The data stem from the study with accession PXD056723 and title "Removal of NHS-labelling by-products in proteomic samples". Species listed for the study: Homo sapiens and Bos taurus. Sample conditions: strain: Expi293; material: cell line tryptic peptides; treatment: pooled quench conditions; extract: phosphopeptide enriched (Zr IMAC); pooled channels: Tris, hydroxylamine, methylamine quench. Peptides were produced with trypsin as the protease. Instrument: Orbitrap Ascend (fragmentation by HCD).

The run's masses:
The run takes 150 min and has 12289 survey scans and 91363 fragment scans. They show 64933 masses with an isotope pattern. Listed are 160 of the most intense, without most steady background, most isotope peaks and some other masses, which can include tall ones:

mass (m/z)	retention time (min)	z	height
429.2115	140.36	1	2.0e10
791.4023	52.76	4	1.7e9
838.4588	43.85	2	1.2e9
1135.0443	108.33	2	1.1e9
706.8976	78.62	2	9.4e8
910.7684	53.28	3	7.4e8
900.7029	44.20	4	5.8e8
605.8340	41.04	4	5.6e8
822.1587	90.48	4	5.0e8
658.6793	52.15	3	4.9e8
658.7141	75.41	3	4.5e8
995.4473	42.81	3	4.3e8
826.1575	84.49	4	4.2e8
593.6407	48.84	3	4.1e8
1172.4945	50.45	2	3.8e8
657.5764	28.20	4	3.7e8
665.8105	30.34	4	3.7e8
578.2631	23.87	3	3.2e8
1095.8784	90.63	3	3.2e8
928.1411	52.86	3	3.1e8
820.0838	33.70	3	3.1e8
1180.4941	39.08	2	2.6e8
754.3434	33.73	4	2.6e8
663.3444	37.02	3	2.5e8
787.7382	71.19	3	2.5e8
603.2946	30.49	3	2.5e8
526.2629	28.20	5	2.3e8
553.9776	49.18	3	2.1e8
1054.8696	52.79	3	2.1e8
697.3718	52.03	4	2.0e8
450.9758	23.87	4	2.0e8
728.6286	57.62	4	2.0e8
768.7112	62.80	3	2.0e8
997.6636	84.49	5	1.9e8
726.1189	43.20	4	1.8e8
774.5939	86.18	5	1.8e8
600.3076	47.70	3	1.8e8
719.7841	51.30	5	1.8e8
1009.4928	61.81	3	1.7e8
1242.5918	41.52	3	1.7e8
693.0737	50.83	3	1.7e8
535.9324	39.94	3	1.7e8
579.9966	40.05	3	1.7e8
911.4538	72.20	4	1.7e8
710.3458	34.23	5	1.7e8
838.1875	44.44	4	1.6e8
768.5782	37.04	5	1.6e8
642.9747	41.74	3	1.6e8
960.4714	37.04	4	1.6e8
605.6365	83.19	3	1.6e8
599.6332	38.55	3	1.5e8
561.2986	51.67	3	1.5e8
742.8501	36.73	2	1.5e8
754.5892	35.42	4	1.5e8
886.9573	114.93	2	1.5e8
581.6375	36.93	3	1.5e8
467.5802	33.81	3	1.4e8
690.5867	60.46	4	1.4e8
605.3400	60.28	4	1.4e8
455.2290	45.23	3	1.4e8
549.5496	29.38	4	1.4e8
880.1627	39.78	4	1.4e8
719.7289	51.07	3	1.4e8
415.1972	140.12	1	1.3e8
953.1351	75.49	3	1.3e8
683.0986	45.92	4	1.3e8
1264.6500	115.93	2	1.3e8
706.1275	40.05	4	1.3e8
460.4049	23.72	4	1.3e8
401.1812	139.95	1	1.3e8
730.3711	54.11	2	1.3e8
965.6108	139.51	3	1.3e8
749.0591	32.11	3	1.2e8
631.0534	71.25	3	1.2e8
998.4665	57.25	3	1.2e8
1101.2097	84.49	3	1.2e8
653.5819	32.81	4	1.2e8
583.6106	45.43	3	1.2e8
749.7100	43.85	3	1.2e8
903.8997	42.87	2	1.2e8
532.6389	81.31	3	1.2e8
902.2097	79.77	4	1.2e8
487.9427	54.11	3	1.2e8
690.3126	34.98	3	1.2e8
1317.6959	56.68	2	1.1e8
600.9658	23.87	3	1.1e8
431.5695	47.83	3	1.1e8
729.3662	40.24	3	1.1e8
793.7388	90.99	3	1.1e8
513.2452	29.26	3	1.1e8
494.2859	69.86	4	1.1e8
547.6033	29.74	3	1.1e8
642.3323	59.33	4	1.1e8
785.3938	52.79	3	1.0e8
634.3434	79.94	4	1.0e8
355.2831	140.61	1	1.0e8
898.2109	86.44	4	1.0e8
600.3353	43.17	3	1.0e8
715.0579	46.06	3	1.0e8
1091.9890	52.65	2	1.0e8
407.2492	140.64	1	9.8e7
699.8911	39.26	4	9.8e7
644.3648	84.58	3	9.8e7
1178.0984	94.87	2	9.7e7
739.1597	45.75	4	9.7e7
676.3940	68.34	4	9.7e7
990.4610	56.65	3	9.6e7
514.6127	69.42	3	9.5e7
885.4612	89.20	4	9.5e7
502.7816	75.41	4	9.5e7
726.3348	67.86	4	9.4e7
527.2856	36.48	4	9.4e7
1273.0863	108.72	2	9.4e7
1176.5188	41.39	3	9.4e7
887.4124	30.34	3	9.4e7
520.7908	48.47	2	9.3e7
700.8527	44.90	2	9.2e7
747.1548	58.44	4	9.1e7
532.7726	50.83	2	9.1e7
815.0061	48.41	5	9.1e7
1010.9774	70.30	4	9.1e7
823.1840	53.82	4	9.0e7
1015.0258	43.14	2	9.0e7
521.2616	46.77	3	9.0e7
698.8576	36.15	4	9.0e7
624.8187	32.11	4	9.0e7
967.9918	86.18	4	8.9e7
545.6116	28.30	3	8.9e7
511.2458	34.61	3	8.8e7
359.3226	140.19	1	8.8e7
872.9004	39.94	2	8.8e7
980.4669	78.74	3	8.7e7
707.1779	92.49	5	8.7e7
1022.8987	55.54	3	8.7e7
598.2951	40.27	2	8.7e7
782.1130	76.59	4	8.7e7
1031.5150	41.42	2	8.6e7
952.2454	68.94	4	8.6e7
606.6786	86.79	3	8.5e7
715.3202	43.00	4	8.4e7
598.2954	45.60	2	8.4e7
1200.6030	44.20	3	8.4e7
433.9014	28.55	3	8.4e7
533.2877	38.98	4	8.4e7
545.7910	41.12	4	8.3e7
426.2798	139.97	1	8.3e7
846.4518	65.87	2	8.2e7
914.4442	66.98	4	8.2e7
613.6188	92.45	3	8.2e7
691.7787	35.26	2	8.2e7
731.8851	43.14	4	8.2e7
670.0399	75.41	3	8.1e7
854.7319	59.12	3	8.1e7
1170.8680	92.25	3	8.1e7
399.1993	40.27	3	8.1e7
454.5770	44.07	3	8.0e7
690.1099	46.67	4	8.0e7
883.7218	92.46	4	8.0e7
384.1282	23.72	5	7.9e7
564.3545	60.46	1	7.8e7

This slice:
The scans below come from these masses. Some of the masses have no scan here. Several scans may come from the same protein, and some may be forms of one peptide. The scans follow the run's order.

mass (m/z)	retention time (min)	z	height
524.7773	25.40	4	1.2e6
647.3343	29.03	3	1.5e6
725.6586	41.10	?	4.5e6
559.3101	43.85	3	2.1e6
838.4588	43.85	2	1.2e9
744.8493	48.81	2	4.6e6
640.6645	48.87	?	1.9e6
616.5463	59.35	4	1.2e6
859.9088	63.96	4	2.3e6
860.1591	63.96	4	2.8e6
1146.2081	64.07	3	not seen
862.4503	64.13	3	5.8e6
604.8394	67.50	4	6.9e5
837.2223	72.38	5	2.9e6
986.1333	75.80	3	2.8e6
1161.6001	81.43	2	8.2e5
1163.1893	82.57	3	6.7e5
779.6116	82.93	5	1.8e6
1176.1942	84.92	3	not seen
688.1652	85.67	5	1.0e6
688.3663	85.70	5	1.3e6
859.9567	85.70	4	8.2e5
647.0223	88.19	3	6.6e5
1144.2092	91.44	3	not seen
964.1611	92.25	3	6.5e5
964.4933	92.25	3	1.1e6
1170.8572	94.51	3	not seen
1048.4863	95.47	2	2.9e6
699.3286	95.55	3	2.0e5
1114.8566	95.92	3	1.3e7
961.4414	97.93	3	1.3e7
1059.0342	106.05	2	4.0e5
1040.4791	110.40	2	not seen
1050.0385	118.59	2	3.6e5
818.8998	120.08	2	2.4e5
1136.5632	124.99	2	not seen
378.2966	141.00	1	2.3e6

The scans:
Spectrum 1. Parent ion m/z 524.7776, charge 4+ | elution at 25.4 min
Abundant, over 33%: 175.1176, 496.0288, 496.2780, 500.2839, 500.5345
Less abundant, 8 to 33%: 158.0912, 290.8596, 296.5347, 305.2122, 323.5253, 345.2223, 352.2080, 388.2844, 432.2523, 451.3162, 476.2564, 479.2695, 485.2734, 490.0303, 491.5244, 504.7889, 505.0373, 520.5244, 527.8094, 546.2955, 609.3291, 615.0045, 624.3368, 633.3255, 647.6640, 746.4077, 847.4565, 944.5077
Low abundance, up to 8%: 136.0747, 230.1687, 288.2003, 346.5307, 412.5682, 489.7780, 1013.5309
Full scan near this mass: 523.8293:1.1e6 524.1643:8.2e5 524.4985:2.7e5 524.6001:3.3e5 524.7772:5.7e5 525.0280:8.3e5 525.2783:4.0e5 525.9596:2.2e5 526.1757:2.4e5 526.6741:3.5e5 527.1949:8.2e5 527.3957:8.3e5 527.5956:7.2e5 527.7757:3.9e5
Peak annotations:
158.09,y(1)-NH3
175.12,y(1)
288.20,y(2)
290.86,b(4)+++
305.21,cleaved tag
345.22,y(3)
432.25,y(4)
500.28,precursor-H3PO4++++
500.53,precursor-H3PO4++++ isotope
520.52,precursor-NH3++++
527.81,b(6)-H3PO4++
546.30,y(5)
633.33,y(6)
746.41,y(7)
847.46,y(8)
944.51,y(9)
1013.53,y(10)-H3PO4
Sequence: [TMTpro]-RRPRDS[Phospho]PTLSNSGIR
Probability correct: 0.99
Competing matches: none in contention
From: Endoplasmic reticulum transmembrane helix translocase (ATP13A1, Q9HD20)

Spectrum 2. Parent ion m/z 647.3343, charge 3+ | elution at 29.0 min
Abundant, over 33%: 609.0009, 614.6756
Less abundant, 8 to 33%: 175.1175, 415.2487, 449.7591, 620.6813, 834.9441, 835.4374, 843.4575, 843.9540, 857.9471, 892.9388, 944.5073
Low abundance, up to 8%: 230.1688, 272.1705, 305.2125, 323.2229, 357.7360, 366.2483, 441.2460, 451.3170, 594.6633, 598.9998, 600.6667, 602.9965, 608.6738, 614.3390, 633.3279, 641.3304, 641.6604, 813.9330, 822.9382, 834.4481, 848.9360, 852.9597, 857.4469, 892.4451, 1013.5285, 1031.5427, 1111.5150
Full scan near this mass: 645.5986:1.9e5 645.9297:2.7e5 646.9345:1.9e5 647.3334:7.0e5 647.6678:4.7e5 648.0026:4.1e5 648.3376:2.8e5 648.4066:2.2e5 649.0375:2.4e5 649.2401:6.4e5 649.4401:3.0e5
Relative to scan 1, this peptide measures about 156.10 Da lighter. Shared peaks include that scan's y(1), y(6) and y(9).
Peak annotations:
175.12,y(1)
305.21,cleaved tag
357.74,b(3)++
415.25,b(4)++
449.76,b(5)-H3PO4++
614.68,precursor-H3PO4+++
633.33,y(6)
641.33,precursor-H2O+++
641.66,precursor-NH3+++
834.45,b(13)-H3PO4++
944.51,y(9)
1013.53,y(10)-H3PO4
1111.52,y(10)
Sequence: [TMTpro]-RPRDS[Phospho]PTLSNSGIR
Probability correct: 0.90
Competing matches: none in contention
From: Endoplasmic reticulum transmembrane helix translocase (ATP13A1, Q9HD20)

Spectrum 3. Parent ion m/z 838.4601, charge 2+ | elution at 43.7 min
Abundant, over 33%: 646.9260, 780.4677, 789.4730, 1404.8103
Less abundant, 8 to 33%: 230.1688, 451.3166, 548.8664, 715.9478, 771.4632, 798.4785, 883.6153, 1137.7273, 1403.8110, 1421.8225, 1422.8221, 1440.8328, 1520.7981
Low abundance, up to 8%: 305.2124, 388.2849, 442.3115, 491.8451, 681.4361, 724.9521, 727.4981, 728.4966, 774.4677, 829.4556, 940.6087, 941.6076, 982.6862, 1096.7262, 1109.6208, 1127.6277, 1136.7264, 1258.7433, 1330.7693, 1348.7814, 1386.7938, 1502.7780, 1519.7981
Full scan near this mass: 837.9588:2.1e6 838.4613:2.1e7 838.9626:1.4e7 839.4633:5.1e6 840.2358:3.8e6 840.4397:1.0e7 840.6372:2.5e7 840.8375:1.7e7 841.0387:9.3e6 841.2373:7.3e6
Peak annotations:
305.21,cleaved tag
451.32,y(1)
548.87,y(4)++
646.93,y(6)++
681.44,y(7)-H3PO4++
724.95,y(8)-H3PO4++
789.47,precursor-H3PO4++
829.46,precursor-H2O++
883.62,y(2)
982.69,y(3)
1096.73,y(4)
1127.63,b(8)-H3PO4
Sequence: [Acetyl]-SSS[Phospho]PVNVK[TMTpro]K[TMTpro]
Probability correct: 0.98
Competing matches: none in contention
From: Heterogeneous nuclear ribonucleoprotein U (HNRNPU, Q00839)

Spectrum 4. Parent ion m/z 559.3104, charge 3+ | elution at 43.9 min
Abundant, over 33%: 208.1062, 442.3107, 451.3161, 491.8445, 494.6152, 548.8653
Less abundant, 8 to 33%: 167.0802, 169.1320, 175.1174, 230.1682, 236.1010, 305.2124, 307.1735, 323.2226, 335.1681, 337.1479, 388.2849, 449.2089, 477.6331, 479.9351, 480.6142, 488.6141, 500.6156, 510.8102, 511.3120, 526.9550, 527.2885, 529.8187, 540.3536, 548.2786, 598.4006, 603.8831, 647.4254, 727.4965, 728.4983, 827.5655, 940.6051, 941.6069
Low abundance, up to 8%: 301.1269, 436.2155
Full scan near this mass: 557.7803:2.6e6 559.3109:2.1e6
Peak annotations:
305.21,cleaved tag
442.31,y(2)++
451.32,y(1)
491.84,y(3)++
540.35,y(4)-NH3++
548.87,y(4)++
598.40,y(5)++
Sequence: [Acetyl]-SSS[Phospho]PVNVK[TMTpro]K[TMTpro]
Probability correct: 0.65
Competing matches: [Acetyl]-SS[Phospho]SPVNVK[TMTpro]K[TMTpro] - 0.20; [Acetyl]-S[Phospho]SSPVNVK[TMTpro]K[TMTpro] - 0.15
From: Heterogeneous nuclear ribonucleoprotein U (HNRNPU, Q00839)

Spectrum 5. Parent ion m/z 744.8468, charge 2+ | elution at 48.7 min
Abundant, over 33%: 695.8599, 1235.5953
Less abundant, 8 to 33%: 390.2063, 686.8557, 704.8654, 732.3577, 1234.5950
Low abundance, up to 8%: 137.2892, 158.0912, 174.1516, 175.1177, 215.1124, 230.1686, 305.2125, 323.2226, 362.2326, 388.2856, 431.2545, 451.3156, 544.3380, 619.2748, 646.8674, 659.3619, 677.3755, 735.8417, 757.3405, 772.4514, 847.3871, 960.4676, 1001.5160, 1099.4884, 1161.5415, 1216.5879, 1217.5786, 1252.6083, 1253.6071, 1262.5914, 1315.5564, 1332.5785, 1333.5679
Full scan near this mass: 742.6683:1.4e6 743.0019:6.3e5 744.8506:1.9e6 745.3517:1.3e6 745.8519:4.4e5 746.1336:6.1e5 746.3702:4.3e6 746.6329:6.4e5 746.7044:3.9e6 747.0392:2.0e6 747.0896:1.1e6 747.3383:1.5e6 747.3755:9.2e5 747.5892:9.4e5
Peak annotations:
158.09,y(1)-NH3
175.12,y(1)
215.11,y(2)-NH3
305.21,cleaved tag
362.23,b(1)
390.21,y(4)
431.25,b(2)-H3PO4
544.34,b(3)-H3PO4
619.27,y(7)
659.36,b(4)-H3PO4
695.86,precursor-H3PO4++
732.36,y(8)
735.84,precursor-H2O++
757.34,b(4)
772.45,b(5)-H3PO4
847.39,y(9)
960.47,y(10)
1001.52,b(8)-H3PO4
1099.49,b(8)
Sequence: [TMTpro]-GS[Phospho]LDLGGDSAGR
Probability correct: 0.99
Competing matches: none in contention
From: Heterogeneous nuclear ribonucleoprotein U (HNRNPU, Q00839)

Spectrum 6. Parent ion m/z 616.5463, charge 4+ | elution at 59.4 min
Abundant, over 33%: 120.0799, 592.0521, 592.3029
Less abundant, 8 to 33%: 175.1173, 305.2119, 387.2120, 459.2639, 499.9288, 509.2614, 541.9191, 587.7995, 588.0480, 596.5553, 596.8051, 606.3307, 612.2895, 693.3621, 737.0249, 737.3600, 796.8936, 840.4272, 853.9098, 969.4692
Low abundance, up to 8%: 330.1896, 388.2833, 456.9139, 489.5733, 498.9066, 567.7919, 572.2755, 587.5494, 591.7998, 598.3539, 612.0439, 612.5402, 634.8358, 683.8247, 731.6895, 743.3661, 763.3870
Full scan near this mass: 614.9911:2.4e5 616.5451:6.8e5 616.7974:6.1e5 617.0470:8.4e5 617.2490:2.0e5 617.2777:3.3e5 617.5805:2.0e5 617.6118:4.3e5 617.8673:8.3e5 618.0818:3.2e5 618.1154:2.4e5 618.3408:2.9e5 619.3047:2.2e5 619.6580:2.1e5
Peak annotations:
120.08,imm(F)
175.12,y(1)
305.21,cleaved tag
330.19,b(3)-H3PO4++
387.21,b(4)-H3PO4++
459.26,y(4)
498.91,b(9)+++
541.92,b(10)+++
592.05,precursor-H3PO4++++
592.30,precursor-H3PO4++++ isotope
606.33,y(5)
612.04,precursor-H2O++++
612.29,precursor-NH3++++
612.54,precursor-NH3++++ isotope
634.84,b(8)-H3PO4++
683.82,b(8)++
693.36,y(6)
763.39,b(10)-H3PO4++
796.89,y(13)++
840.43,y(7)
853.91,y(14)++
969.47,y(8)
Sequence: [TMTpro]-RES[Phospho]NPRQNQEFSFGNLR
Probability correct: 0.99
Competing matches: none in contention
From: CWF19-like protein 2 (CWF19L2, Q2TBE0)

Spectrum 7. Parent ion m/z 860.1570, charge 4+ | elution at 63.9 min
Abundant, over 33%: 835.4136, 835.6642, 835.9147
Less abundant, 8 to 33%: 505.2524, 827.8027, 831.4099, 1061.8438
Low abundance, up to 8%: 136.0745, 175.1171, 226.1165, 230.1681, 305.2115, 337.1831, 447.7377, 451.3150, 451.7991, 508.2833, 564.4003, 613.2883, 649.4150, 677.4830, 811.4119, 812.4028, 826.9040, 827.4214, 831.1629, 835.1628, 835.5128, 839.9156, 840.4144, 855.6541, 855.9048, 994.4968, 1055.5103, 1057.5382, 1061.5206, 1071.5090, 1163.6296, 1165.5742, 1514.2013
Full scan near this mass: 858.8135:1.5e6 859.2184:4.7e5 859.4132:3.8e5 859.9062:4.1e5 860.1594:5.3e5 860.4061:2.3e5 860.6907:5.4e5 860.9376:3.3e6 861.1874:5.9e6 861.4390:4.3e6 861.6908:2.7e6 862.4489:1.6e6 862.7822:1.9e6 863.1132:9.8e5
Peak annotations:
136.07,imm(Y)
175.12,y(1)
305.21,cleaved tag
447.74,y(7)++
505.25,y(8)++
508.28,y(4)
613.29,y(10)++
812.40,b(4)
835.41,precursor-H3PO4++++
835.66,precursor-H3PO4++++ isotope
835.91,precursor-H3PO4++++ 2nd isotope
855.65,precursor-NH3++++
855.90,precursor-NH3++++ isotope
1057.54,b(13)-H3PO4++
1165.57,b(15)-H3PO4++
Sequence: [TMTpro]-YESQLS[Phospho]TNEEK[TMTpro]VDTDDRTEGYLR picked at isotope +1
Probability correct: 0.65
Competing matches: [TMTpro]-YESQLST[Phospho]NEEK[TMTpro]VDTDDRTEGYLR picked at isotope +1 - 0.20; something else - 0.15
From: Zinc transporter ZIP6 (SLC39A6, Q13433)

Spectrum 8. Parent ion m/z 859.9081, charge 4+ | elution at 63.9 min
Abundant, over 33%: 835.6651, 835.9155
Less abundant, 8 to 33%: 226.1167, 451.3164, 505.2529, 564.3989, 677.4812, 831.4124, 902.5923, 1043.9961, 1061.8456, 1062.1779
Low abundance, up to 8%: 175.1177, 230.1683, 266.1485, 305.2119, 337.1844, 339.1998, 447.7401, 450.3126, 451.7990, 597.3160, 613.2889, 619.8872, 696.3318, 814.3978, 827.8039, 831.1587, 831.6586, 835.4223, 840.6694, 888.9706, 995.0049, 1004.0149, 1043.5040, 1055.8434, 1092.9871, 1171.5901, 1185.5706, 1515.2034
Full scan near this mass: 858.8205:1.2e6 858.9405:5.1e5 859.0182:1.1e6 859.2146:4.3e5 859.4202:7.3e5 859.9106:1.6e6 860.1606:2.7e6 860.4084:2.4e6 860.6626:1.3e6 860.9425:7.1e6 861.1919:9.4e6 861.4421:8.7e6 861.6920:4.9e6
Peak annotations:
175.12,y(1)
305.21,cleaved tag
447.74,y(7)++
505.25,y(8)++
597.32,b(2)
613.29,y(10)++
835.42,precursor-H3PO4++++
Sequence: [TMTpro]-YES[Phospho]QLSTNEEK[TMTpro]VDTDDRTEGYLR
Probability correct: 0.35
Competing matches: [TMTpro]-YESQLS[Phospho]TNEEK[TMTpro]VDTDDRTEGYLR - 0.15; [TMTpro]-YESQLST[Phospho]NEEK[TMTpro]VDTDDRTEGYLR - 0.05; something else - 0.45
From: Zinc transporter ZIP6 (SLC39A6, Q13433), if the peptide is right

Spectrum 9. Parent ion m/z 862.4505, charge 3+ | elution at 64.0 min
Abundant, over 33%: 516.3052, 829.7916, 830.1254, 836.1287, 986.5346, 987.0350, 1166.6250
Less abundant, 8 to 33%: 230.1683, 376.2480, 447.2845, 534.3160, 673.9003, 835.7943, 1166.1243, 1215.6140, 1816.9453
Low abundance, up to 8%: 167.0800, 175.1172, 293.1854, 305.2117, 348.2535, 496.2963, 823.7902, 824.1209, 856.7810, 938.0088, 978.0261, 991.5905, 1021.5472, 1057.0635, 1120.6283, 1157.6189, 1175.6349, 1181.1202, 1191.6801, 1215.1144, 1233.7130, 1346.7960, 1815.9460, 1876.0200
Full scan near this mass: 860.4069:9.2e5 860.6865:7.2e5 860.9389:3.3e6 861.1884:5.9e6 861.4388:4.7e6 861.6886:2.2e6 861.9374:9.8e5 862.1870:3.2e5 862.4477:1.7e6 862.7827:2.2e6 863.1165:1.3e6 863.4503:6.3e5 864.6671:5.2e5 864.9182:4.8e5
Peak annotations:
175.12,y(1)
305.21,cleaved tag
348.25,a(1)
376.25,b(1)
447.28,b(2)
496.30,y(5)++
516.31,b(3)-H3PO4
673.90,y(8)++
829.79,precursor-H3PO4+++
830.13,precursor-H3PO4+++ isotope
856.78,precursor-NH3+++
938.01,y(14)++
978.03,y(15)-NH3++
986.53,y(15)++
987.04,y(15)++ isotope
991.59,y(5)
1120.63,y(6)
1233.71,y(7)
1346.80,y(8)
Sequence: [TMTpro]-AAS[Phospho]PPASASDLIEQQQK[TMTpro]R
Probability correct: 0.98
Competing matches: none in contention
From: Striatin-interacting protein 1 (STRIP1, Q5VSL9)

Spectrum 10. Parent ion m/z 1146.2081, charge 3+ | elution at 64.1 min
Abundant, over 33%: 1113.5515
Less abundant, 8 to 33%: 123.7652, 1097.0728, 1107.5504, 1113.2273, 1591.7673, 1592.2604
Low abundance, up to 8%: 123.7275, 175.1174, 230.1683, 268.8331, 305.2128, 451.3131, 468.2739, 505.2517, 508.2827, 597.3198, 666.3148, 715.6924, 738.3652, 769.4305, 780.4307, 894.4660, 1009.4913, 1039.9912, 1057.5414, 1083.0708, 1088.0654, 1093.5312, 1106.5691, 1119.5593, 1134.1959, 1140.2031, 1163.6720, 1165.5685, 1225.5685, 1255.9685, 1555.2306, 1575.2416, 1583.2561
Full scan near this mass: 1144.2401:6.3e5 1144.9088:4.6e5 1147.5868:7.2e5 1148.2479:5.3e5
Peak annotations:
175.12,y(1)
305.21,cleaved tag
468.27,b(1)
505.25,y(8)++
508.28,y(4)
597.32,b(2)
738.37,y(6)
894.47,y(7)
1009.49,y(8)
1039.99,b(12)-H2O++
1057.54,b(13)-H3PO4++
1113.55,precursor-H3PO4+++
1140.20,precursor-H2O+++
1165.57,b(15)-H3PO4++
1225.57,y(10)
1575.24,b(21)++
Sequence: [TMTpro]-YES[Phospho]QLSTNEEK[TMTpro]VDTDDRTEGYLR
Probability correct: 0.55
Competing matches: [TMTpro]-YESQLS[Phospho]TNEEK[TMTpro]VDTDDRTEGYLR - 0.25; [TMTpro]-YESQLST[Phospho]NEEK[TMTpro]VDTDDRTEGYLR - 0.10
From: Zinc transporter ZIP6 (SLC39A6, Q13433)

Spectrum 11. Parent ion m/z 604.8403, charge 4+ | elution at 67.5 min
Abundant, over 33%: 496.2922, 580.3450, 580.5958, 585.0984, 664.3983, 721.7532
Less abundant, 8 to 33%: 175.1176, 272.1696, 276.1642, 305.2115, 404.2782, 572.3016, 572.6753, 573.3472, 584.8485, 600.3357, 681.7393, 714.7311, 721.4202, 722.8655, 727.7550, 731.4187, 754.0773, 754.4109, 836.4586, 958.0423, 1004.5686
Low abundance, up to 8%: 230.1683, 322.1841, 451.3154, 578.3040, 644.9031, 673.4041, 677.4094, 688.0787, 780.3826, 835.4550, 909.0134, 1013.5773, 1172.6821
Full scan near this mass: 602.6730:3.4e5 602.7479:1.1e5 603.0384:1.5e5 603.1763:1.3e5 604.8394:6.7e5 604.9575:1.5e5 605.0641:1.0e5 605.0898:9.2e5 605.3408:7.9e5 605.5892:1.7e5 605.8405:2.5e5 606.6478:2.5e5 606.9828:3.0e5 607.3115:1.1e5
Peak annotations:
175.12,y(1)
276.16,y(2)
305.21,cleaved tag
404.28,b(1)
496.29,y(6)++
573.35,b(8)++
580.35,precursor-H3PO4++++
580.60,precursor-H3PO4++++ isotope
600.34,precursor-H2O++++
664.40,b(10)-H3PO4++
677.41,b(4)
958.04,y(15)-H3PO4++
Sequence: [TMTpro]-VVSSVNVRLS[Phospho]PGK[TMTpro]ETR
Probability correct: 0.90
Competing matches: none in contention
From: Protein ITPRID2 (ITPRID2, P28290)

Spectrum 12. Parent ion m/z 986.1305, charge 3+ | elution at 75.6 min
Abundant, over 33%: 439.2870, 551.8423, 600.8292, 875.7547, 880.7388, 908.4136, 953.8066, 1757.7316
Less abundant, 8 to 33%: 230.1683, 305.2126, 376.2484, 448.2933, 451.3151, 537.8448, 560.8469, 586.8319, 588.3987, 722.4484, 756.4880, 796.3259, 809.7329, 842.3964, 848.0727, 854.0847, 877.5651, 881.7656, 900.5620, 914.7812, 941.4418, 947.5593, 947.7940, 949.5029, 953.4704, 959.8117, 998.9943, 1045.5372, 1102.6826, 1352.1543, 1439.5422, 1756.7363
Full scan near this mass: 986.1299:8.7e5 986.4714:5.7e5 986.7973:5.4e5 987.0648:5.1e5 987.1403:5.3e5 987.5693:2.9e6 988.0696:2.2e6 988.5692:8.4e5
Peak annotations:
305.21,cleaved tag
376.25,b(1)
439.29,b(3)-H3PO4++
551.84,b(5)-H3PO4++
600.83,b(5)++
877.57,b(3)-H3PO4
947.56,a(3)
949.50,b(12)-H3PO4++
953.47,precursor-H3PO4+++
953.81,precursor-H3PO4+++ isotope
1102.68,b(5)-H3PO4
1756.74,y(15)
1757.73,y(15) isotope
Sequence: [TMTpro]-AK[TMTpro]S[Phospho]PQPPVEEEDEHFDDTVV
Probability correct: 0.60
Competing matches: something else - 0.40
From: Heterogeneous nuclear ribonucleoprotein U (HNRNPU, Q00839), if the peptide is right

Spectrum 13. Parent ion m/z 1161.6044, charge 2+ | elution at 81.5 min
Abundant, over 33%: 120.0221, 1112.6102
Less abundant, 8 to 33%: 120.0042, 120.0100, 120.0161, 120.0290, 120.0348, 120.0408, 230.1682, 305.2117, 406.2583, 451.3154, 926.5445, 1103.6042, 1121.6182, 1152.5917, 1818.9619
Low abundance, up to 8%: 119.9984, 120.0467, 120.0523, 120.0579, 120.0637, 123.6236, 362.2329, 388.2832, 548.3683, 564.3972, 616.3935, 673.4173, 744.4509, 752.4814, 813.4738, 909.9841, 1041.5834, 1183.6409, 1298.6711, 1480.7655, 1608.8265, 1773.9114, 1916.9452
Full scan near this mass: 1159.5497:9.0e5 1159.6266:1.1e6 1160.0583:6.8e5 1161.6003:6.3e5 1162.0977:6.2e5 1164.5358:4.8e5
Peak annotations:
305.21,cleaved tag
406.26,b(1)
451.32,y(1)
564.40,y(2)
616.39,b(3)
673.42,b(4)
744.45,b(5)
752.48,y(4)
813.47,b(6)-H3PO4
909.98,y(15)-H3PO4++
926.54,y(6)
1041.58,b(8)-H3PO4
1112.61,precursor-H3PO4++
1152.59,precursor-H2O++
1183.64,y(8)
1298.67,y(9)
1480.77,y(11)-H3PO4
1608.83,y(13)-H3PO4
1773.91,b(15)-H3PO4
1818.96,y(15)-H3PO4
1916.95,y(15)
Sequence: [TMTpro]-TPLGAS[Phospho]LDEQSSSTLK[TMTpro]
Probability correct: 0.99
Competing matches: none in contention
From: Protein ITPRID2 (ITPRID2, P28290)

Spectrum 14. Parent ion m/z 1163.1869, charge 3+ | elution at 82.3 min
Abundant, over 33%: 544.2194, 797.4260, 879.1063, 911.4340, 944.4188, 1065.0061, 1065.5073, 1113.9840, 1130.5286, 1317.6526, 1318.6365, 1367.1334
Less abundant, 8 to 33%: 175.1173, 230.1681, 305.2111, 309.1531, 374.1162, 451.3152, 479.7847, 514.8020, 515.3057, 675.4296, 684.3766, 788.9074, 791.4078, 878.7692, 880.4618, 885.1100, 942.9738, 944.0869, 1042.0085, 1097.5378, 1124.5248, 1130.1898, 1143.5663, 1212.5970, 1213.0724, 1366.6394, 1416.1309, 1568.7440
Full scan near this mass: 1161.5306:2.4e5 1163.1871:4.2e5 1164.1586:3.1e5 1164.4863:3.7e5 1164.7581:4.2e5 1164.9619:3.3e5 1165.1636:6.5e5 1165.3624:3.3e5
Peak annotations: -
Sequence: none found

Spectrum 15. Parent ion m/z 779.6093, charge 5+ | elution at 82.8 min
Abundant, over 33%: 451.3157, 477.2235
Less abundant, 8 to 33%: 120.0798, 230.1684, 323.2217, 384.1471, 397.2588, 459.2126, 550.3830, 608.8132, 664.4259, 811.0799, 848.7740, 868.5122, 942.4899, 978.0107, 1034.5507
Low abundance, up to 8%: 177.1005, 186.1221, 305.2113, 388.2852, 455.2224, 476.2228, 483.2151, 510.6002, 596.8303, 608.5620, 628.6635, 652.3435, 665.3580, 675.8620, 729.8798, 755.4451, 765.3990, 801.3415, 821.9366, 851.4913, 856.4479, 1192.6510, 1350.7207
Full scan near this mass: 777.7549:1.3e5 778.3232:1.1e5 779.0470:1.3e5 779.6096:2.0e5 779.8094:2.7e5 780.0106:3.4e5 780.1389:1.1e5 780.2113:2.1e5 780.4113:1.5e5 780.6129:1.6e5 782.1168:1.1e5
Peak annotations: -
Sequence: unidentified

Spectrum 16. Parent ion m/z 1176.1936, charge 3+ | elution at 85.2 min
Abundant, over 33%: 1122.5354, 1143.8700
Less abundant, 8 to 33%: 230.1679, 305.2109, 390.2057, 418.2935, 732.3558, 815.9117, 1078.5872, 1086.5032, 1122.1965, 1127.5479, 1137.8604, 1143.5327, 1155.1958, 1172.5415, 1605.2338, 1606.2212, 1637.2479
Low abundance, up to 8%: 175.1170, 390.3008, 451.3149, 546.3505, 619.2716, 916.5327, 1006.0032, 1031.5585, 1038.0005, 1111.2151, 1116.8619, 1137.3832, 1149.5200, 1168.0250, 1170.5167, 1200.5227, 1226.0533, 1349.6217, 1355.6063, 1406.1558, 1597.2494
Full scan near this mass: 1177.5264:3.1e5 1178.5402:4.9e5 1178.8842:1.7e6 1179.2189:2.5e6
Against scan 5, this peptide measures about 2037.88 Da heavier. The peaks in common include scan 5's y(1), y(4), y(7) and y(8).
Peak annotations:
175.12,y(1)
305.21,cleaved tag
390.21,y(4)
390.30,a(1)
418.29,b(1)
546.35,b(2)
619.27,y(7)
732.36,y(8)
815.91,b(13)++
916.53,b(6)
1031.56,b(7)
1038.00,b(17)++
1086.50,y(12)-H3PO4
1143.53,precursor-H3PO4+++
1170.52,precursor-NH3+++
Sequence: [TMTpro]-LQAALDDEEAGGRPAM[Oxidation]EPGNGS[Phospho]LDLGGDSAGR
Probability correct: 0.90
Competing matches: none in contention
From: Heterogeneous nuclear ribonucleoprotein U (HNRNPU, Q00839)

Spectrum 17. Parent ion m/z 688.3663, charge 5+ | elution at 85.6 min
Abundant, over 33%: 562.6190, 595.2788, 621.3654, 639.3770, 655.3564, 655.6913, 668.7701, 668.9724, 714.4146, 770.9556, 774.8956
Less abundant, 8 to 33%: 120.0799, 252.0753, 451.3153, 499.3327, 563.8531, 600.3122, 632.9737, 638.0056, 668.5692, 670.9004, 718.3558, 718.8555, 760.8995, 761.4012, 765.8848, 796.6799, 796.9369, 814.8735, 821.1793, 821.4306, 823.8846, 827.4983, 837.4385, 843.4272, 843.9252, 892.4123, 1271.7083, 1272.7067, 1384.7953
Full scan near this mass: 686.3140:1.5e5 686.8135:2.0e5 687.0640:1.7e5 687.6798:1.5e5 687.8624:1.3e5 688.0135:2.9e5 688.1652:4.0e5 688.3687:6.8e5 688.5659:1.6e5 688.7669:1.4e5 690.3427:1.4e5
Peak annotations:
120.08,imm(F)
451.32,y(1)
499.33,y(3)++
563.85,y(4)++
595.28,b(13)+++
621.37,y(5)++
632.97,b(14)+++
668.57,precursor-H3PO4^5
668.77,precursor-H3PO4^5 isotope
668.97,precursor-H3PO4^5 2nd isotope
670.90,y(6)++
714.41,y(7)++
718.36,b(11)-H3PO4++
718.86,b(11)-H3PO4++ isotope
770.96,y(8)++
774.90,b(12)-H3PO4++
814.87,b(12)-H2O++
823.88,b(12)++
827.50,y(9)++
837.44,b(6)-H3PO4
843.43,b(13)-H3PO4++
843.93,b(13)-H3PO4++ isotope
892.41,b(13)++
Sequence: [TMTpro]-STFAGS[Phospho]PERESIHILSVDEK[TMTpro]NK[TMTpro] picked at isotope +1
Probability correct: 0.60
Competing matches: [TMTpro]-ST[Phospho]FAGSPERESIHILSVDEK[TMTpro]NK[TMTpro] picked at isotope +1 - 0.20; [TMTpro]-S[Phospho]TFAGSPERESIHILSVDEK[TMTpro]NK[TMTpro] picked at isotope +1 - 0.20
From: CWF19-like protein 2 (CWF19L2, Q2TBE0)

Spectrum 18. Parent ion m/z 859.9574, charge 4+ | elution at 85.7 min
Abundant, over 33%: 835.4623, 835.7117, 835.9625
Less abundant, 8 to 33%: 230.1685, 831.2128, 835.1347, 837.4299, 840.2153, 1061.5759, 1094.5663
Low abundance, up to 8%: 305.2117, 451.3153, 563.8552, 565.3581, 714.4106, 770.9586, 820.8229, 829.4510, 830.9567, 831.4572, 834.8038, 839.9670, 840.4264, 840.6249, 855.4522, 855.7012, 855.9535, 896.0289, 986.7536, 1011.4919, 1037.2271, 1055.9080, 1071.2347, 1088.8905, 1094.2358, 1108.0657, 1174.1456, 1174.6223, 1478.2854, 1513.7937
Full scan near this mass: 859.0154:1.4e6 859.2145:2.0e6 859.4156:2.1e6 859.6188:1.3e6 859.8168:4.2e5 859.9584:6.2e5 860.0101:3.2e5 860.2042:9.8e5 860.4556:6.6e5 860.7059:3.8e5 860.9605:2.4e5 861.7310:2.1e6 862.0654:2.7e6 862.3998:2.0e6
Peak annotations:
305.21,cleaved tag
451.32,y(1)
563.86,y(4)++
565.36,y(2)
714.41,y(7)++
770.96,y(8)++
835.46,precursor-H3PO4++++
835.71,precursor-H3PO4++++ isotope
835.96,precursor-H3PO4++++ 2nd isotope
837.43,b(6)-H2O
855.45,b(6)
855.70,precursor-NH3++++
855.95,precursor-NH3++++ isotope
896.03,y(10)++
Sequence: [TMTpro]-STFAGSPERES[Phospho]IHILSVDEK[TMTpro]NK[TMTpro]
Probability correct: 0.50
Competing matches: [TMTpro]-STFAGS[Phospho]PERESIHILSVDEK[TMTpro]NK[TMTpro] - 0.30; [TMTpro]-S[Phospho]TFAGSPERESIHILSVDEK[TMTpro]NK[TMTpro] - 0.05; something else - 0.15
From: CWF19-like protein 2 (CWF19L2, Q2TBE0)

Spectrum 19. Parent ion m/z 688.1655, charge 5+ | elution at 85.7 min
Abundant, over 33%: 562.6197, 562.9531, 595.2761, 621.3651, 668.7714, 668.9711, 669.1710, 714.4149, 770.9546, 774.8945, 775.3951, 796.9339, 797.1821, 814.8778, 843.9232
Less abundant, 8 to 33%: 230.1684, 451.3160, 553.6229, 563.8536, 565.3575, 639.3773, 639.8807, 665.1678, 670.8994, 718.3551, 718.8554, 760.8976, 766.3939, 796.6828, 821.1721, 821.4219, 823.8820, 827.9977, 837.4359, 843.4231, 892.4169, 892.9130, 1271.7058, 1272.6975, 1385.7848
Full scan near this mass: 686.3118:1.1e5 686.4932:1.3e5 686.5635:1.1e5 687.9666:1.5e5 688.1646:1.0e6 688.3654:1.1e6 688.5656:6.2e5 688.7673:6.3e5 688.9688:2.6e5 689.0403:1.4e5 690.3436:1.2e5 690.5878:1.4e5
Peak annotations:
451.32,y(1)
563.85,y(4)++
565.36,y(2)
595.28,b(13)+++
621.37,y(5)++
670.90,y(6)++
714.41,y(7)++
718.36,b(11)-H3PO4++
718.86,b(11)-H3PO4++ isotope
770.95,y(8)++
774.89,b(12)-H3PO4++
775.40,b(12)-H3PO4++ isotope
814.88,b(12)-H2O++
823.88,b(12)++
837.44,b(6)-H3PO4
843.42,b(13)-H3PO4++
843.92,b(13)-H3PO4++ isotope
892.42,b(13)++
892.91,b(13)++ isotope
Sequence: [TMTpro]-STFAGS[Phospho]PERESIHILSVDEK[TMTpro]NK[TMTpro]
Probability correct: 0.75
Competing matches: [TMTpro]-ST[Phospho]FAGSPERESIHILSVDEK[TMTpro]NK[TMTpro] - 0.10; [TMTpro]-S[Phospho]TFAGSPERESIHILSVDEK[TMTpro]NK[TMTpro] - 0.10
From: CWF19-like protein 2 (CWF19L2, Q2TBE0)

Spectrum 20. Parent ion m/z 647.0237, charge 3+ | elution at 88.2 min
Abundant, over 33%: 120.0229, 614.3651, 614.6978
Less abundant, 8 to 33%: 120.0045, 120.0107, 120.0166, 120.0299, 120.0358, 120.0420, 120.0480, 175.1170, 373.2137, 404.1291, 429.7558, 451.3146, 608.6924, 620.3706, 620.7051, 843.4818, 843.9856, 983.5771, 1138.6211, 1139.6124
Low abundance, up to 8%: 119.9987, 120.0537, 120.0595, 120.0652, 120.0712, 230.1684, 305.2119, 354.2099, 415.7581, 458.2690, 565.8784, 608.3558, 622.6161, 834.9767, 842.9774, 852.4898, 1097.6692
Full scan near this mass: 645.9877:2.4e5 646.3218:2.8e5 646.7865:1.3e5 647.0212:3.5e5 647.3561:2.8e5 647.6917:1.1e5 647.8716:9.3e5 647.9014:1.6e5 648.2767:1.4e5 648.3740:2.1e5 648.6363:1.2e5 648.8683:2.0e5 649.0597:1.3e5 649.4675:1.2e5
Peak annotations:
175.12,y(1)
305.21,cleaved tag
354.21,y(3)-NH3
373.21,b(4)-H3PO4++
429.76,b(5)-H3PO4++
458.27,y(4)
614.37,precursor-H3PO4+++
614.70,precursor-H3PO4+++ isotope
983.58,y(9)
Sequence: [TMTpro]-RSQS[Phospho]LPTTLLSPVR
Probability correct: 0.70
Competing matches: [TMTpro]-RS[Phospho]QSLPTTLLSPVR - 0.20
From: Protein ITPRID2 (ITPRID2, P28290)

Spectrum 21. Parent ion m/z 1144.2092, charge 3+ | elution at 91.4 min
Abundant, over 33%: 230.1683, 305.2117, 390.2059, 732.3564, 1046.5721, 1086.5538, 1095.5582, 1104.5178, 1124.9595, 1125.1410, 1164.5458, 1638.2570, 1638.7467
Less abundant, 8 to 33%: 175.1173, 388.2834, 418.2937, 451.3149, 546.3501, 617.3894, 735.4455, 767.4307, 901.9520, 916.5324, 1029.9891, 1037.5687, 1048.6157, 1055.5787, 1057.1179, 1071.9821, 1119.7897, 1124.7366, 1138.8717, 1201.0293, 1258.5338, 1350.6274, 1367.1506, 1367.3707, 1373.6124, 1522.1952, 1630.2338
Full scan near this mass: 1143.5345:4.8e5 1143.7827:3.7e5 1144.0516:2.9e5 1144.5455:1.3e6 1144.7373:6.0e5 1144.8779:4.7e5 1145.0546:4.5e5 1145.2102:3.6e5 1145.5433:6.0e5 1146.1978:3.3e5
Relative to scan 16, the neutral mass is about 95.95 Da lighter. Recurring here: scan 16's b(1), b(2), b(6), y(1), y(4) and y(8).
Peak annotations:
175.12,y(1)
305.21,cleaved tag
390.21,y(4)
418.29,b(1)
546.35,b(2)
617.39,b(3)
732.36,y(8)
916.53,b(6)
1029.99,b(17)++
1104.52,y(12)
Sequence: [TMTpro]-LQAALDDEEAGGRPAMEPGNGSLDLGGDSAGR
Probability correct: 0.90
Competing matches: none in contention
From: Heterogeneous nuclear ribonucleoprotein U (HNRNPU, Q00839)

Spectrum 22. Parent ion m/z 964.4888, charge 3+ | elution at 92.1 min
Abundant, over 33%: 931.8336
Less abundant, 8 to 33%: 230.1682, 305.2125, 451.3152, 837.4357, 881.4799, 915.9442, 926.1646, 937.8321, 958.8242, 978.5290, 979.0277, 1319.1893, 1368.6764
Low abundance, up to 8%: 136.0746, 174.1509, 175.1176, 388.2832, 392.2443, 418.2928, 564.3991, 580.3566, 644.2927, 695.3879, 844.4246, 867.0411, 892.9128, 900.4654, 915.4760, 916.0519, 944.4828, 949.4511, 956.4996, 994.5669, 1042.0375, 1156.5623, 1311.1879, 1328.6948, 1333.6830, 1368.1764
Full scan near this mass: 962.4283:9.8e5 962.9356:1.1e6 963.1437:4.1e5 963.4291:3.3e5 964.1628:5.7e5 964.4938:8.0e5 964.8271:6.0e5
Peak annotations:
305.21,cleaved tag
392.24,b(1)
451.32,y(1)
580.36,y(2)
695.39,y(3)
837.44,b(6)-H3PO4
881.48,y(5)
956.50,b(15)-H3PO4++
978.53,y(14)++
979.03,y(14)++ isotope
994.57,y(6)
Sequence: [TMTpro]-STFAGS[Phospho]PERESIHILSVDEK[TMTpro] picked at isotope +1
Probability correct: 0.70
Competing matches: [TMTpro]-ST[Phospho]FAGSPERESIHILSVDEK[TMTpro] picked at isotope +1 - 0.15; something else - 0.15
From: CWF19-like protein 2 (CWF19L2, Q2TBE0)

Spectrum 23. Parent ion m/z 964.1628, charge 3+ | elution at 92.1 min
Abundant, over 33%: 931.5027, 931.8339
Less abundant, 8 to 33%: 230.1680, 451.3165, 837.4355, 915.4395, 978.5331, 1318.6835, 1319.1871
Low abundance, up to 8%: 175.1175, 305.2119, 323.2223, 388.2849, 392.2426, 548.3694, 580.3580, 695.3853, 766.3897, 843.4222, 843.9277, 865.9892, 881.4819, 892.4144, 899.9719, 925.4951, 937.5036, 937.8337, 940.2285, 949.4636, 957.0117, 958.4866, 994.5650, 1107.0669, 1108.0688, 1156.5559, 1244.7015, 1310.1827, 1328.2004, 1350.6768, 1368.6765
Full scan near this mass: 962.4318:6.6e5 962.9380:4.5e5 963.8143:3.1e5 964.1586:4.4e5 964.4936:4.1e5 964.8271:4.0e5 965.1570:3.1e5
Peak annotations:
305.21,cleaved tag
392.24,b(1)
451.32,y(1)
580.36,y(2)
695.39,y(3)
837.44,b(6)-H3PO4
843.42,b(13)-H3PO4++
881.48,y(5)
892.41,b(13)++
899.97,b(14)-H3PO4++
931.50,precursor-H3PO4+++
931.83,precursor-H3PO4+++ isotope
958.49,precursor-NH3+++
978.53,y(14)++
994.57,y(6)
1107.07,b(18)-H3PO4++
1244.70,y(8)
Sequence: [TMTpro]-STFAGS[Phospho]PERESIHILSVDEK[TMTpro]
Probability correct: 0.80
Competing matches: [TMTpro]-ST[Phospho]FAGSPERESIHILSVDEK[TMTpro] - 0.10
From: CWF19-like protein 2 (CWF19L2, Q2TBE0)

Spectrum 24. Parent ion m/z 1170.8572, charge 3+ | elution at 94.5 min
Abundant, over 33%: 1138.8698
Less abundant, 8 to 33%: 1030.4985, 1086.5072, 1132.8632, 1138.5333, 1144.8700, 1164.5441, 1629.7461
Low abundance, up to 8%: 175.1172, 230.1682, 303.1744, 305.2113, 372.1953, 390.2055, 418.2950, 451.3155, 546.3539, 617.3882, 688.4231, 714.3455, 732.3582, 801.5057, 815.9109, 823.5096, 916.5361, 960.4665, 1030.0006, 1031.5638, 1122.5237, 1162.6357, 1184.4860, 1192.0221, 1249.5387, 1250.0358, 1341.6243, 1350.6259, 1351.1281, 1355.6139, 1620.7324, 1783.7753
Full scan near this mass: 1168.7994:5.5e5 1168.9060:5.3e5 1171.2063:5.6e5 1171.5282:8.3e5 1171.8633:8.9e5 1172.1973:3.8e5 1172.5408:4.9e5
Relative to scan 16, this peptide measures about 16.01 Da lighter. Shared peaks include that scan's b(1), b(2), b(6), b(7), b(13)++, y(1), y(4) and y(8). Shifted by that mass, divided by the ion's charge: that scan's b(17)++ to 1030.00.
Peak annotations:
175.12,y(1)
303.17,y(3)
305.21,cleaved tag
372.20,y(4)-H2O
390.21,y(4)
418.30,b(1)
546.35,b(2)
617.39,b(3)
688.42,b(4)
714.35,y(8)-H2O
732.36,y(8)
801.51,b(5)
815.91,b(13)++
916.54,b(6)
960.47,y(10)
1030.00,b(17)++
1030.50,b(17)++ isotope
1031.56,b(7)
1086.51,y(12)-H3PO4
1184.49,y(12)
Sequence: [TMTpro]-LQAALDDEEAGGRPAMEPGNGS[Phospho]LDLGGDSAGR
Probability correct: 0.90
Competing matches: none in contention
From: Heterogeneous nuclear ribonucleoprotein U (HNRNPU, Q00839)

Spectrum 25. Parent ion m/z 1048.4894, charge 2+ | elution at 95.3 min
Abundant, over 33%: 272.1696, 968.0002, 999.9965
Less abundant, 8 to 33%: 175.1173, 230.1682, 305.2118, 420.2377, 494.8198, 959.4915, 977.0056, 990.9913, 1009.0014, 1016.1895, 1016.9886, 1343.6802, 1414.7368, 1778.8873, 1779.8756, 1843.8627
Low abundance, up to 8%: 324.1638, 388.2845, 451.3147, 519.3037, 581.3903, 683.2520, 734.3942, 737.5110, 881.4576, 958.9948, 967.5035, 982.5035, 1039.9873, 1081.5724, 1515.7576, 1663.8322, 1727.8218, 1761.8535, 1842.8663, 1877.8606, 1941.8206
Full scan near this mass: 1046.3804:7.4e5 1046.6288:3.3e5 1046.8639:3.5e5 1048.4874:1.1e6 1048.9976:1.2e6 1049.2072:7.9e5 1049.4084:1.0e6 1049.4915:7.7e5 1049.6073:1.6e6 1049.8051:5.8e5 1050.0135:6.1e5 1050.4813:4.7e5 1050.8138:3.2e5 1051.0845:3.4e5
Peak annotations:
175.12,y(1)
272.17,y(2)
305.21,cleaved tag
420.24,b(1)
519.30,b(2)
683.25,y(5)
734.39,b(4)
881.46,b(5)
982.50,b(6)
1081.57,b(7)
Sequence: [TMTpro]-DVTNFTVGGFAPM[Oxidation]S[Phospho]PR
Probability correct: 0.99
Competing matches: none in contention
From: Transcription elongation factor SPT5 (SUPT5H, O00267)

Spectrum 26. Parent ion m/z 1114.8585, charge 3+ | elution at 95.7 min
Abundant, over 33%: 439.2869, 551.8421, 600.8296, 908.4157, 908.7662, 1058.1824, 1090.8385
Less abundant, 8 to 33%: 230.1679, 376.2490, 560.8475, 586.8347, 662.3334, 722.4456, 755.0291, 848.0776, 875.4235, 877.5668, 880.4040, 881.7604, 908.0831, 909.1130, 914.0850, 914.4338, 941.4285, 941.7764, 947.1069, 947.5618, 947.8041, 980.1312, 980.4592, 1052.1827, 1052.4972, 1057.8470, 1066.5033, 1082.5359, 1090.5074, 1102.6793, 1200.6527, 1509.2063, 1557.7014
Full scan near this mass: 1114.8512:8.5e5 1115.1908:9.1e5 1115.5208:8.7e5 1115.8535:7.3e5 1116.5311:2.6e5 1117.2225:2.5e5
Peak annotations: -
Sequence: none found

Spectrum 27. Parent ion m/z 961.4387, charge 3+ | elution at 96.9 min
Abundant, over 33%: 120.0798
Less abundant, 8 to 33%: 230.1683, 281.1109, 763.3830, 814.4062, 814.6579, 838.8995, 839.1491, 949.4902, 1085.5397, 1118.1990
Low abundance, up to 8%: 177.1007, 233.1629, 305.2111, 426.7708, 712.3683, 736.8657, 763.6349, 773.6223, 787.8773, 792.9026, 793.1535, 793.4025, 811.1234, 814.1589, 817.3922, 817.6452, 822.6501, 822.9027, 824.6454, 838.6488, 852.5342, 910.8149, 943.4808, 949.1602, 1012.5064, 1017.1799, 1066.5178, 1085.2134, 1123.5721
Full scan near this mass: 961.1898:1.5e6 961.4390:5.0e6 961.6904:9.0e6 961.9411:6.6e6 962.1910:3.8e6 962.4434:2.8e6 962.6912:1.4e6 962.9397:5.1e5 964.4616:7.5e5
Peak annotations:
426.77,b(2)++
792.90,b(11)-H3PO4++
793.40,b(11)-H3PO4++ isotope
852.53,b(2)
Sequence: [TMTpro]-K[TMTpro]DS[Phospho]SC[Carbamidomethyl]AGGSSGAGSS[Phospho]GPRGK[TMTpro]
Probability correct: 0.05
Competing matches: [TMTpro]-K[TMTpro]DS[Phospho]SC[Carbamidomethyl]AGGSSGAGS[Phospho]SGPRGK[TMTpro] - 0.05; [TMTpro]-K[TMTpro]DSS[Phospho]C[Carbamidomethyl]AGGSSGAGSS[Phospho]GPRGK[TMTpro] - 0.05; [TMTpro]-K[TMTpro]DSS[Phospho]C[Carbamidomethyl]AGGSSGAGS[Phospho]SGPRGK[TMTpro] - 0.05; something else - 0.80
From: Protein cramped-like (CRAMP1, A0AAA9TIM2, Bos taurus), if the peptide is right

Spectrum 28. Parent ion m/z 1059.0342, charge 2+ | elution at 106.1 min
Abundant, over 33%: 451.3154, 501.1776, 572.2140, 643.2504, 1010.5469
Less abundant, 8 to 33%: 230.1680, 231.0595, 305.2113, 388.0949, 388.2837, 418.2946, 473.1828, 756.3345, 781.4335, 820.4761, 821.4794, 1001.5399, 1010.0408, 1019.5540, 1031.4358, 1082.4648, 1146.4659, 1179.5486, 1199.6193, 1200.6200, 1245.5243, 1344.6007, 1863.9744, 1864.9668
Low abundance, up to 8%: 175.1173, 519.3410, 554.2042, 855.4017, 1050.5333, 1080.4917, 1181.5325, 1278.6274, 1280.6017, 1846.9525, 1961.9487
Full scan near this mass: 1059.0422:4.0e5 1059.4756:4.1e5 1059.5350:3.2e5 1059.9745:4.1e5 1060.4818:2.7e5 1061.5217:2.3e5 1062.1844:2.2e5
Peak annotations:
305.21,cleaved tag
418.29,b(1)
451.32,y(1)
519.34,b(2)
781.43,b(4)
820.48,y(5)
1010.04,precursor-H3PO4++
1199.62,b(8)-H3PO4
Sequence: [TMTpro]-LTFDTTFS[Phospho]PNTGK[TMTpro]
Probability correct: 0.60
Competing matches: [TMTpro]-LTFDT[Phospho]TFSPNTGK[TMTpro] - 0.15; [TMTpro]-LTFDTT[Phospho]FSPNTGK[TMTpro] - 0.05; something else - 0.20
From: Non-selective voltage-gated ion channel VDAC2 (VDAC2, P45880), if the peptide is right

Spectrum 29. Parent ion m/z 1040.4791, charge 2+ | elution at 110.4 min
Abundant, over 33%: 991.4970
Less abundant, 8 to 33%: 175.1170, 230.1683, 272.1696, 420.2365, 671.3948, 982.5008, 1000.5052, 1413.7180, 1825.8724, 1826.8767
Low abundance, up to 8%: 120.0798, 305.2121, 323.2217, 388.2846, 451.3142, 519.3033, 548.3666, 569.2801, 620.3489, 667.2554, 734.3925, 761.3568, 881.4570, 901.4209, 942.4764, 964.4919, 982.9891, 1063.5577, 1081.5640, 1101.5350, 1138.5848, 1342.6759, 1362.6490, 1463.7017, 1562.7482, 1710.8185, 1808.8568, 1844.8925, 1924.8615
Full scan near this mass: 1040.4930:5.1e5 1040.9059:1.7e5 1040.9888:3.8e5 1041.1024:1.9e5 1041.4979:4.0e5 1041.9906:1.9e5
Against scan 25, this peptide measures about 16.02 Da lighter. Recurring here: that scan's b(1), b(2), b(4), b(5), b(6), b(7), y(1) and y(2).
Peak annotations:
120.08,imm(F)
175.12,y(1)
272.17,y(2)
305.21,cleaved tag
420.24,b(1)
519.30,b(2)
569.28,y(5)-H3PO4
620.35,b(3)
667.26,y(5)
734.39,b(4)
881.46,b(5)
901.42,y(9)-H3PO4
964.49,b(6)-H2O
982.50,b(6)
991.50,precursor-H3PO4++
1063.56,b(7)-H2O
1081.56,b(7)
1101.54,y(11)-H3PO4
1138.58,b(8)
1342.68,b(10)
1362.65,y(13)-H3PO4
1413.72,b(11)
1463.70,y(14)-H3PO4
1562.75,y(15)-H3PO4
1710.82,b(14)-H3PO4
Sequence: [TMTpro]-DVTNFTVGGFAPMS[Phospho]PR
Probability correct: 0.90
Competing matches: none in contention
From: Transcription elongation factor SPT5 (SUPT5H, O00267)

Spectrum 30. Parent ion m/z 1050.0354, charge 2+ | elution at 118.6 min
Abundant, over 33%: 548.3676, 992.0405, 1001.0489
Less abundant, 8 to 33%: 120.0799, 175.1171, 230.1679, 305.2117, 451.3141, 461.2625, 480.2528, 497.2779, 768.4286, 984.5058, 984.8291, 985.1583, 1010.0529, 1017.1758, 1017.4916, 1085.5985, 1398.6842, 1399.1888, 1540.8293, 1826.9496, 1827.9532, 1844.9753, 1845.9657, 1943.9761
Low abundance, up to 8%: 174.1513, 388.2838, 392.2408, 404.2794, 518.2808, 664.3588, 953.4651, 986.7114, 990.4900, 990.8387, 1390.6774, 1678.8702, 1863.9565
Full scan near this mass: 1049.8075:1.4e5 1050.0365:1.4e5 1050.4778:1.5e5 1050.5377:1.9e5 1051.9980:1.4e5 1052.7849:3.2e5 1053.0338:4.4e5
Peak annotations:
120.08,imm(F)
175.12,y(1)
305.21,cleaved tag
392.24,b(1)
461.26,b(2)-H3PO4
480.25,y(5)-NH3
497.28,y(5)
518.28,b(3)-H3PO4
768.43,y(8)
1001.05,precursor-H3PO4++
1085.60,y(11)
1540.83,y(16)
Sequence: [TMTpro]-SS[Phospho]GPTSLFAVTVAPPGAR
Probability correct: 0.85
Competing matches: something else - 0.15
From: Heterogeneous nuclear ribonucleoprotein U (HNRNPU, Q00839)

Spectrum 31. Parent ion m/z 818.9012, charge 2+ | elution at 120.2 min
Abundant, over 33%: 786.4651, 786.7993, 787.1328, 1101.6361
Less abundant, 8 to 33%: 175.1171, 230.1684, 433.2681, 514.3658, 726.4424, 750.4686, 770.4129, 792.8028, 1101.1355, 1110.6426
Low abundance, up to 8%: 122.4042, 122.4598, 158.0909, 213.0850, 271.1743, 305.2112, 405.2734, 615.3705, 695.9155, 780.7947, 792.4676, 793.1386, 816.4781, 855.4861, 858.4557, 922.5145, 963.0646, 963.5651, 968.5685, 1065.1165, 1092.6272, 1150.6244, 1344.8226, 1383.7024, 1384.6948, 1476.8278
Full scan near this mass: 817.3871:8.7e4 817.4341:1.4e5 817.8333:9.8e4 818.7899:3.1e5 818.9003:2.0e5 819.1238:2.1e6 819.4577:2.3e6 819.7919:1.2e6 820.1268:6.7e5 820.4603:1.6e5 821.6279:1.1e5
Peak annotations:
158.09,y(1)-NH3
175.12,y(1)
271.17,y(2)-NH3
514.37,y(4)
Sequence: [TMTpro]-TGFGC[Carbamidomethyl]ES[Phospho]LLLR
Probability correct: 0.30
Competing matches: [TMTpro]-AGHY[Phospho]AAS[Phospho]IIIR picked at isotope +1 - 0.10; [TMTpro]-RGS[Phospho]DYC[Carbamidomethyl]IILR - 0.05; something else - 0.55

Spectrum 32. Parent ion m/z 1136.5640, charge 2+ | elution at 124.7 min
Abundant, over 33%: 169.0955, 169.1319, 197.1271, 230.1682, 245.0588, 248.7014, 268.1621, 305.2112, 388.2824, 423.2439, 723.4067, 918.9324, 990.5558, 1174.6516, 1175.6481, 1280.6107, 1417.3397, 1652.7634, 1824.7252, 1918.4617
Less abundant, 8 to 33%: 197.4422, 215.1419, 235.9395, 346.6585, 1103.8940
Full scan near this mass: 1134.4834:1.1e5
Peak annotations: -
Sequence: no reliable match

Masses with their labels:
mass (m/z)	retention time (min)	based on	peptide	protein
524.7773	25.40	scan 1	[TMTpro]-RRPRDS[Phospho]PTLSNSGIR	ATP13A1
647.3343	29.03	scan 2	[TMTpro]-RPRDS[Phospho]PTLSNSGIR	ATP13A1
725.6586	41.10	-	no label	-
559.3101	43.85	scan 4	[Acetyl]-SSS[Phospho]PVNVK[TMTpro]K[TMTpro] (site uncertain)	HNRNPU
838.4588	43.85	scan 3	[Acetyl]-SSS[Phospho]PVNVK[TMTpro]K[TMTpro]	HNRNPU
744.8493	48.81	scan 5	[TMTpro]-GS[Phospho]LDLGGDSAGR	HNRNPU
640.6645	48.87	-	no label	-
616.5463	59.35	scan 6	[TMTpro]-RES[Phospho]NPRQNQEFSFGNLR	CWF19L2
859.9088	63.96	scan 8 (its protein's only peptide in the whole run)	[TMTpro]-YES[Phospho]QLSTNEEK[TMTpro]VDTDDRTEGYLR (only a guess)	SLC39A6, if the peptide is right (rests on one peptide)
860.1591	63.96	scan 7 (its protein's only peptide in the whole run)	[TMTpro]-YESQLS[Phospho]TNEEK[TMTpro]VDTDDRTEGYLR picked at isotope +1 (site uncertain)	SLC39A6 (rests on one peptide)
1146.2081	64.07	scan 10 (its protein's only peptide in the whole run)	[TMTpro]-YES[Phospho]QLSTNEEK[TMTpro]VDTDDRTEGYLR (site uncertain)	SLC39A6 (rests on one peptide)
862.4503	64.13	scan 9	[TMTpro]-AAS[Phospho]PPASASDLIEQQQK[TMTpro]R	STRIP1
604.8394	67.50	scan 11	[TMTpro]-VVSSVNVRLS[Phospho]PGK[TMTpro]ETR	ITPRID2
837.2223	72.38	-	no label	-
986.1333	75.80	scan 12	[TMTpro]-AK[TMTpro]S[Phospho]PQPPVEEEDEHFDDTVV (uncertain)	HNRNPU, if the peptide is right
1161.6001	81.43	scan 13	[TMTpro]-TPLGAS[Phospho]LDEQSSSTLK[TMTpro]	ITPRID2
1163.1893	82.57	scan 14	no label	-
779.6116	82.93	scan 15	no label	-
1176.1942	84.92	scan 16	[TMTpro]-LQAALDDEEAGGRPAM[Oxidation]EPGNGS[Phospho]LDLGGDSAGR	HNRNPU
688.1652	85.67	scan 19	[TMTpro]-STFAGS[Phospho]PERESIHILSVDEK[TMTpro]NK[TMTpro] (site uncertain)	CWF19L2
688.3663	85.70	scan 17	[TMTpro]-STFAGS[Phospho]PERESIHILSVDEK[TMTpro]NK[TMTpro] picked at isotope +1 (site uncertain)	CWF19L2
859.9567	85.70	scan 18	[TMTpro]-STFAGSPERES[Phospho]IHILSVDEK[TMTpro]NK[TMTpro] (site uncertain)	CWF19L2
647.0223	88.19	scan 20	[TMTpro]-RSQS[Phospho]LPTTLLSPVR (site uncertain)	ITPRID2
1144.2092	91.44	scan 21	[TMTpro]-LQAALDDEEAGGRPAMEPGNGSLDLGGDSAGR	HNRNPU
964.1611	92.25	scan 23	[TMTpro]-STFAGS[Phospho]PERESIHILSVDEK[TMTpro] (site uncertain)	CWF19L2
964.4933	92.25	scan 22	[TMTpro]-STFAGS[Phospho]PERESIHILSVDEK[TMTpro] picked at isotope +1 (site uncertain)	CWF19L2
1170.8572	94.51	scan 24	[TMTpro]-LQAALDDEEAGGRPAMEPGNGS[Phospho]LDLGGDSAGR	HNRNPU
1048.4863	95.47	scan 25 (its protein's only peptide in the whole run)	[TMTpro]-DVTNFTVGGFAPM[Oxidation]S[Phospho]PR	SUPT5H (rests on one peptide)
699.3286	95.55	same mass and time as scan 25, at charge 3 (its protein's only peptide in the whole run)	[TMTpro]-DVTNFTVGGFAPM[Oxidation]S[Phospho]PR	SUPT5H (rests on one peptide)
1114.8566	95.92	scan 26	no label	-
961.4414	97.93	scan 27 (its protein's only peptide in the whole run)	[TMTpro]-K[TMTpro]DS[Phospho]SC[Carbamidomethyl]AGGSSGAGSS[Phospho]GPRGK[TMTpro] (only a guess)	CRAMP1, if the peptide is right (rests on one peptide)
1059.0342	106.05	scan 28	[TMTpro]-LTFDTTFS[Phospho]PNTGK[TMTpro] (uncertain)	VDAC2, if the peptide is right
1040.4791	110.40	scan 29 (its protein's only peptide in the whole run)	[TMTpro]-DVTNFTVGGFAPMS[Phospho]PR	SUPT5H (rests on one peptide)
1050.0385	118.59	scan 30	[TMTpro]-SS[Phospho]GPTSLFAVTVAPPGAR	HNRNPU
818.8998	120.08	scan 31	[TMTpro]-TGFGC[Carbamidomethyl]ES[Phospho]LLLR (only a guess)	-
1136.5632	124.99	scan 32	no label	-
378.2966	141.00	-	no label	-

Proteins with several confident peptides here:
- Scans 1 and 2: 2 peptides of Endoplasmic reticulum transmembrane helix translocase (ATP13A1, Q9HD20). These scans cover residues 894-908 of its 1204 residues.
- Scans 3, 4, 5, 16, 21, 24 and 30: 4 peptides of Heterogeneous nuclear ribonucleoprotein U (HNRNPU, Q00839). These scans cover residues 2-10, 38-69 and 187-204 of its 825 residues. Scan 12 may belong here too.
- Scans 6, 17, 18, 19, 22 and 23: 3 peptides of CWF19-like protein 2 (CWF19L2, Q2TBE0). These scans cover residues 349-365 and 474-495 of its 894 residues.
- Scans 11, 13 and 20: 3 peptides of Protein ITPRID2 (ITPRID2, P28290). These scans cover residues 87-102 and 736-765 of its 1259 residues.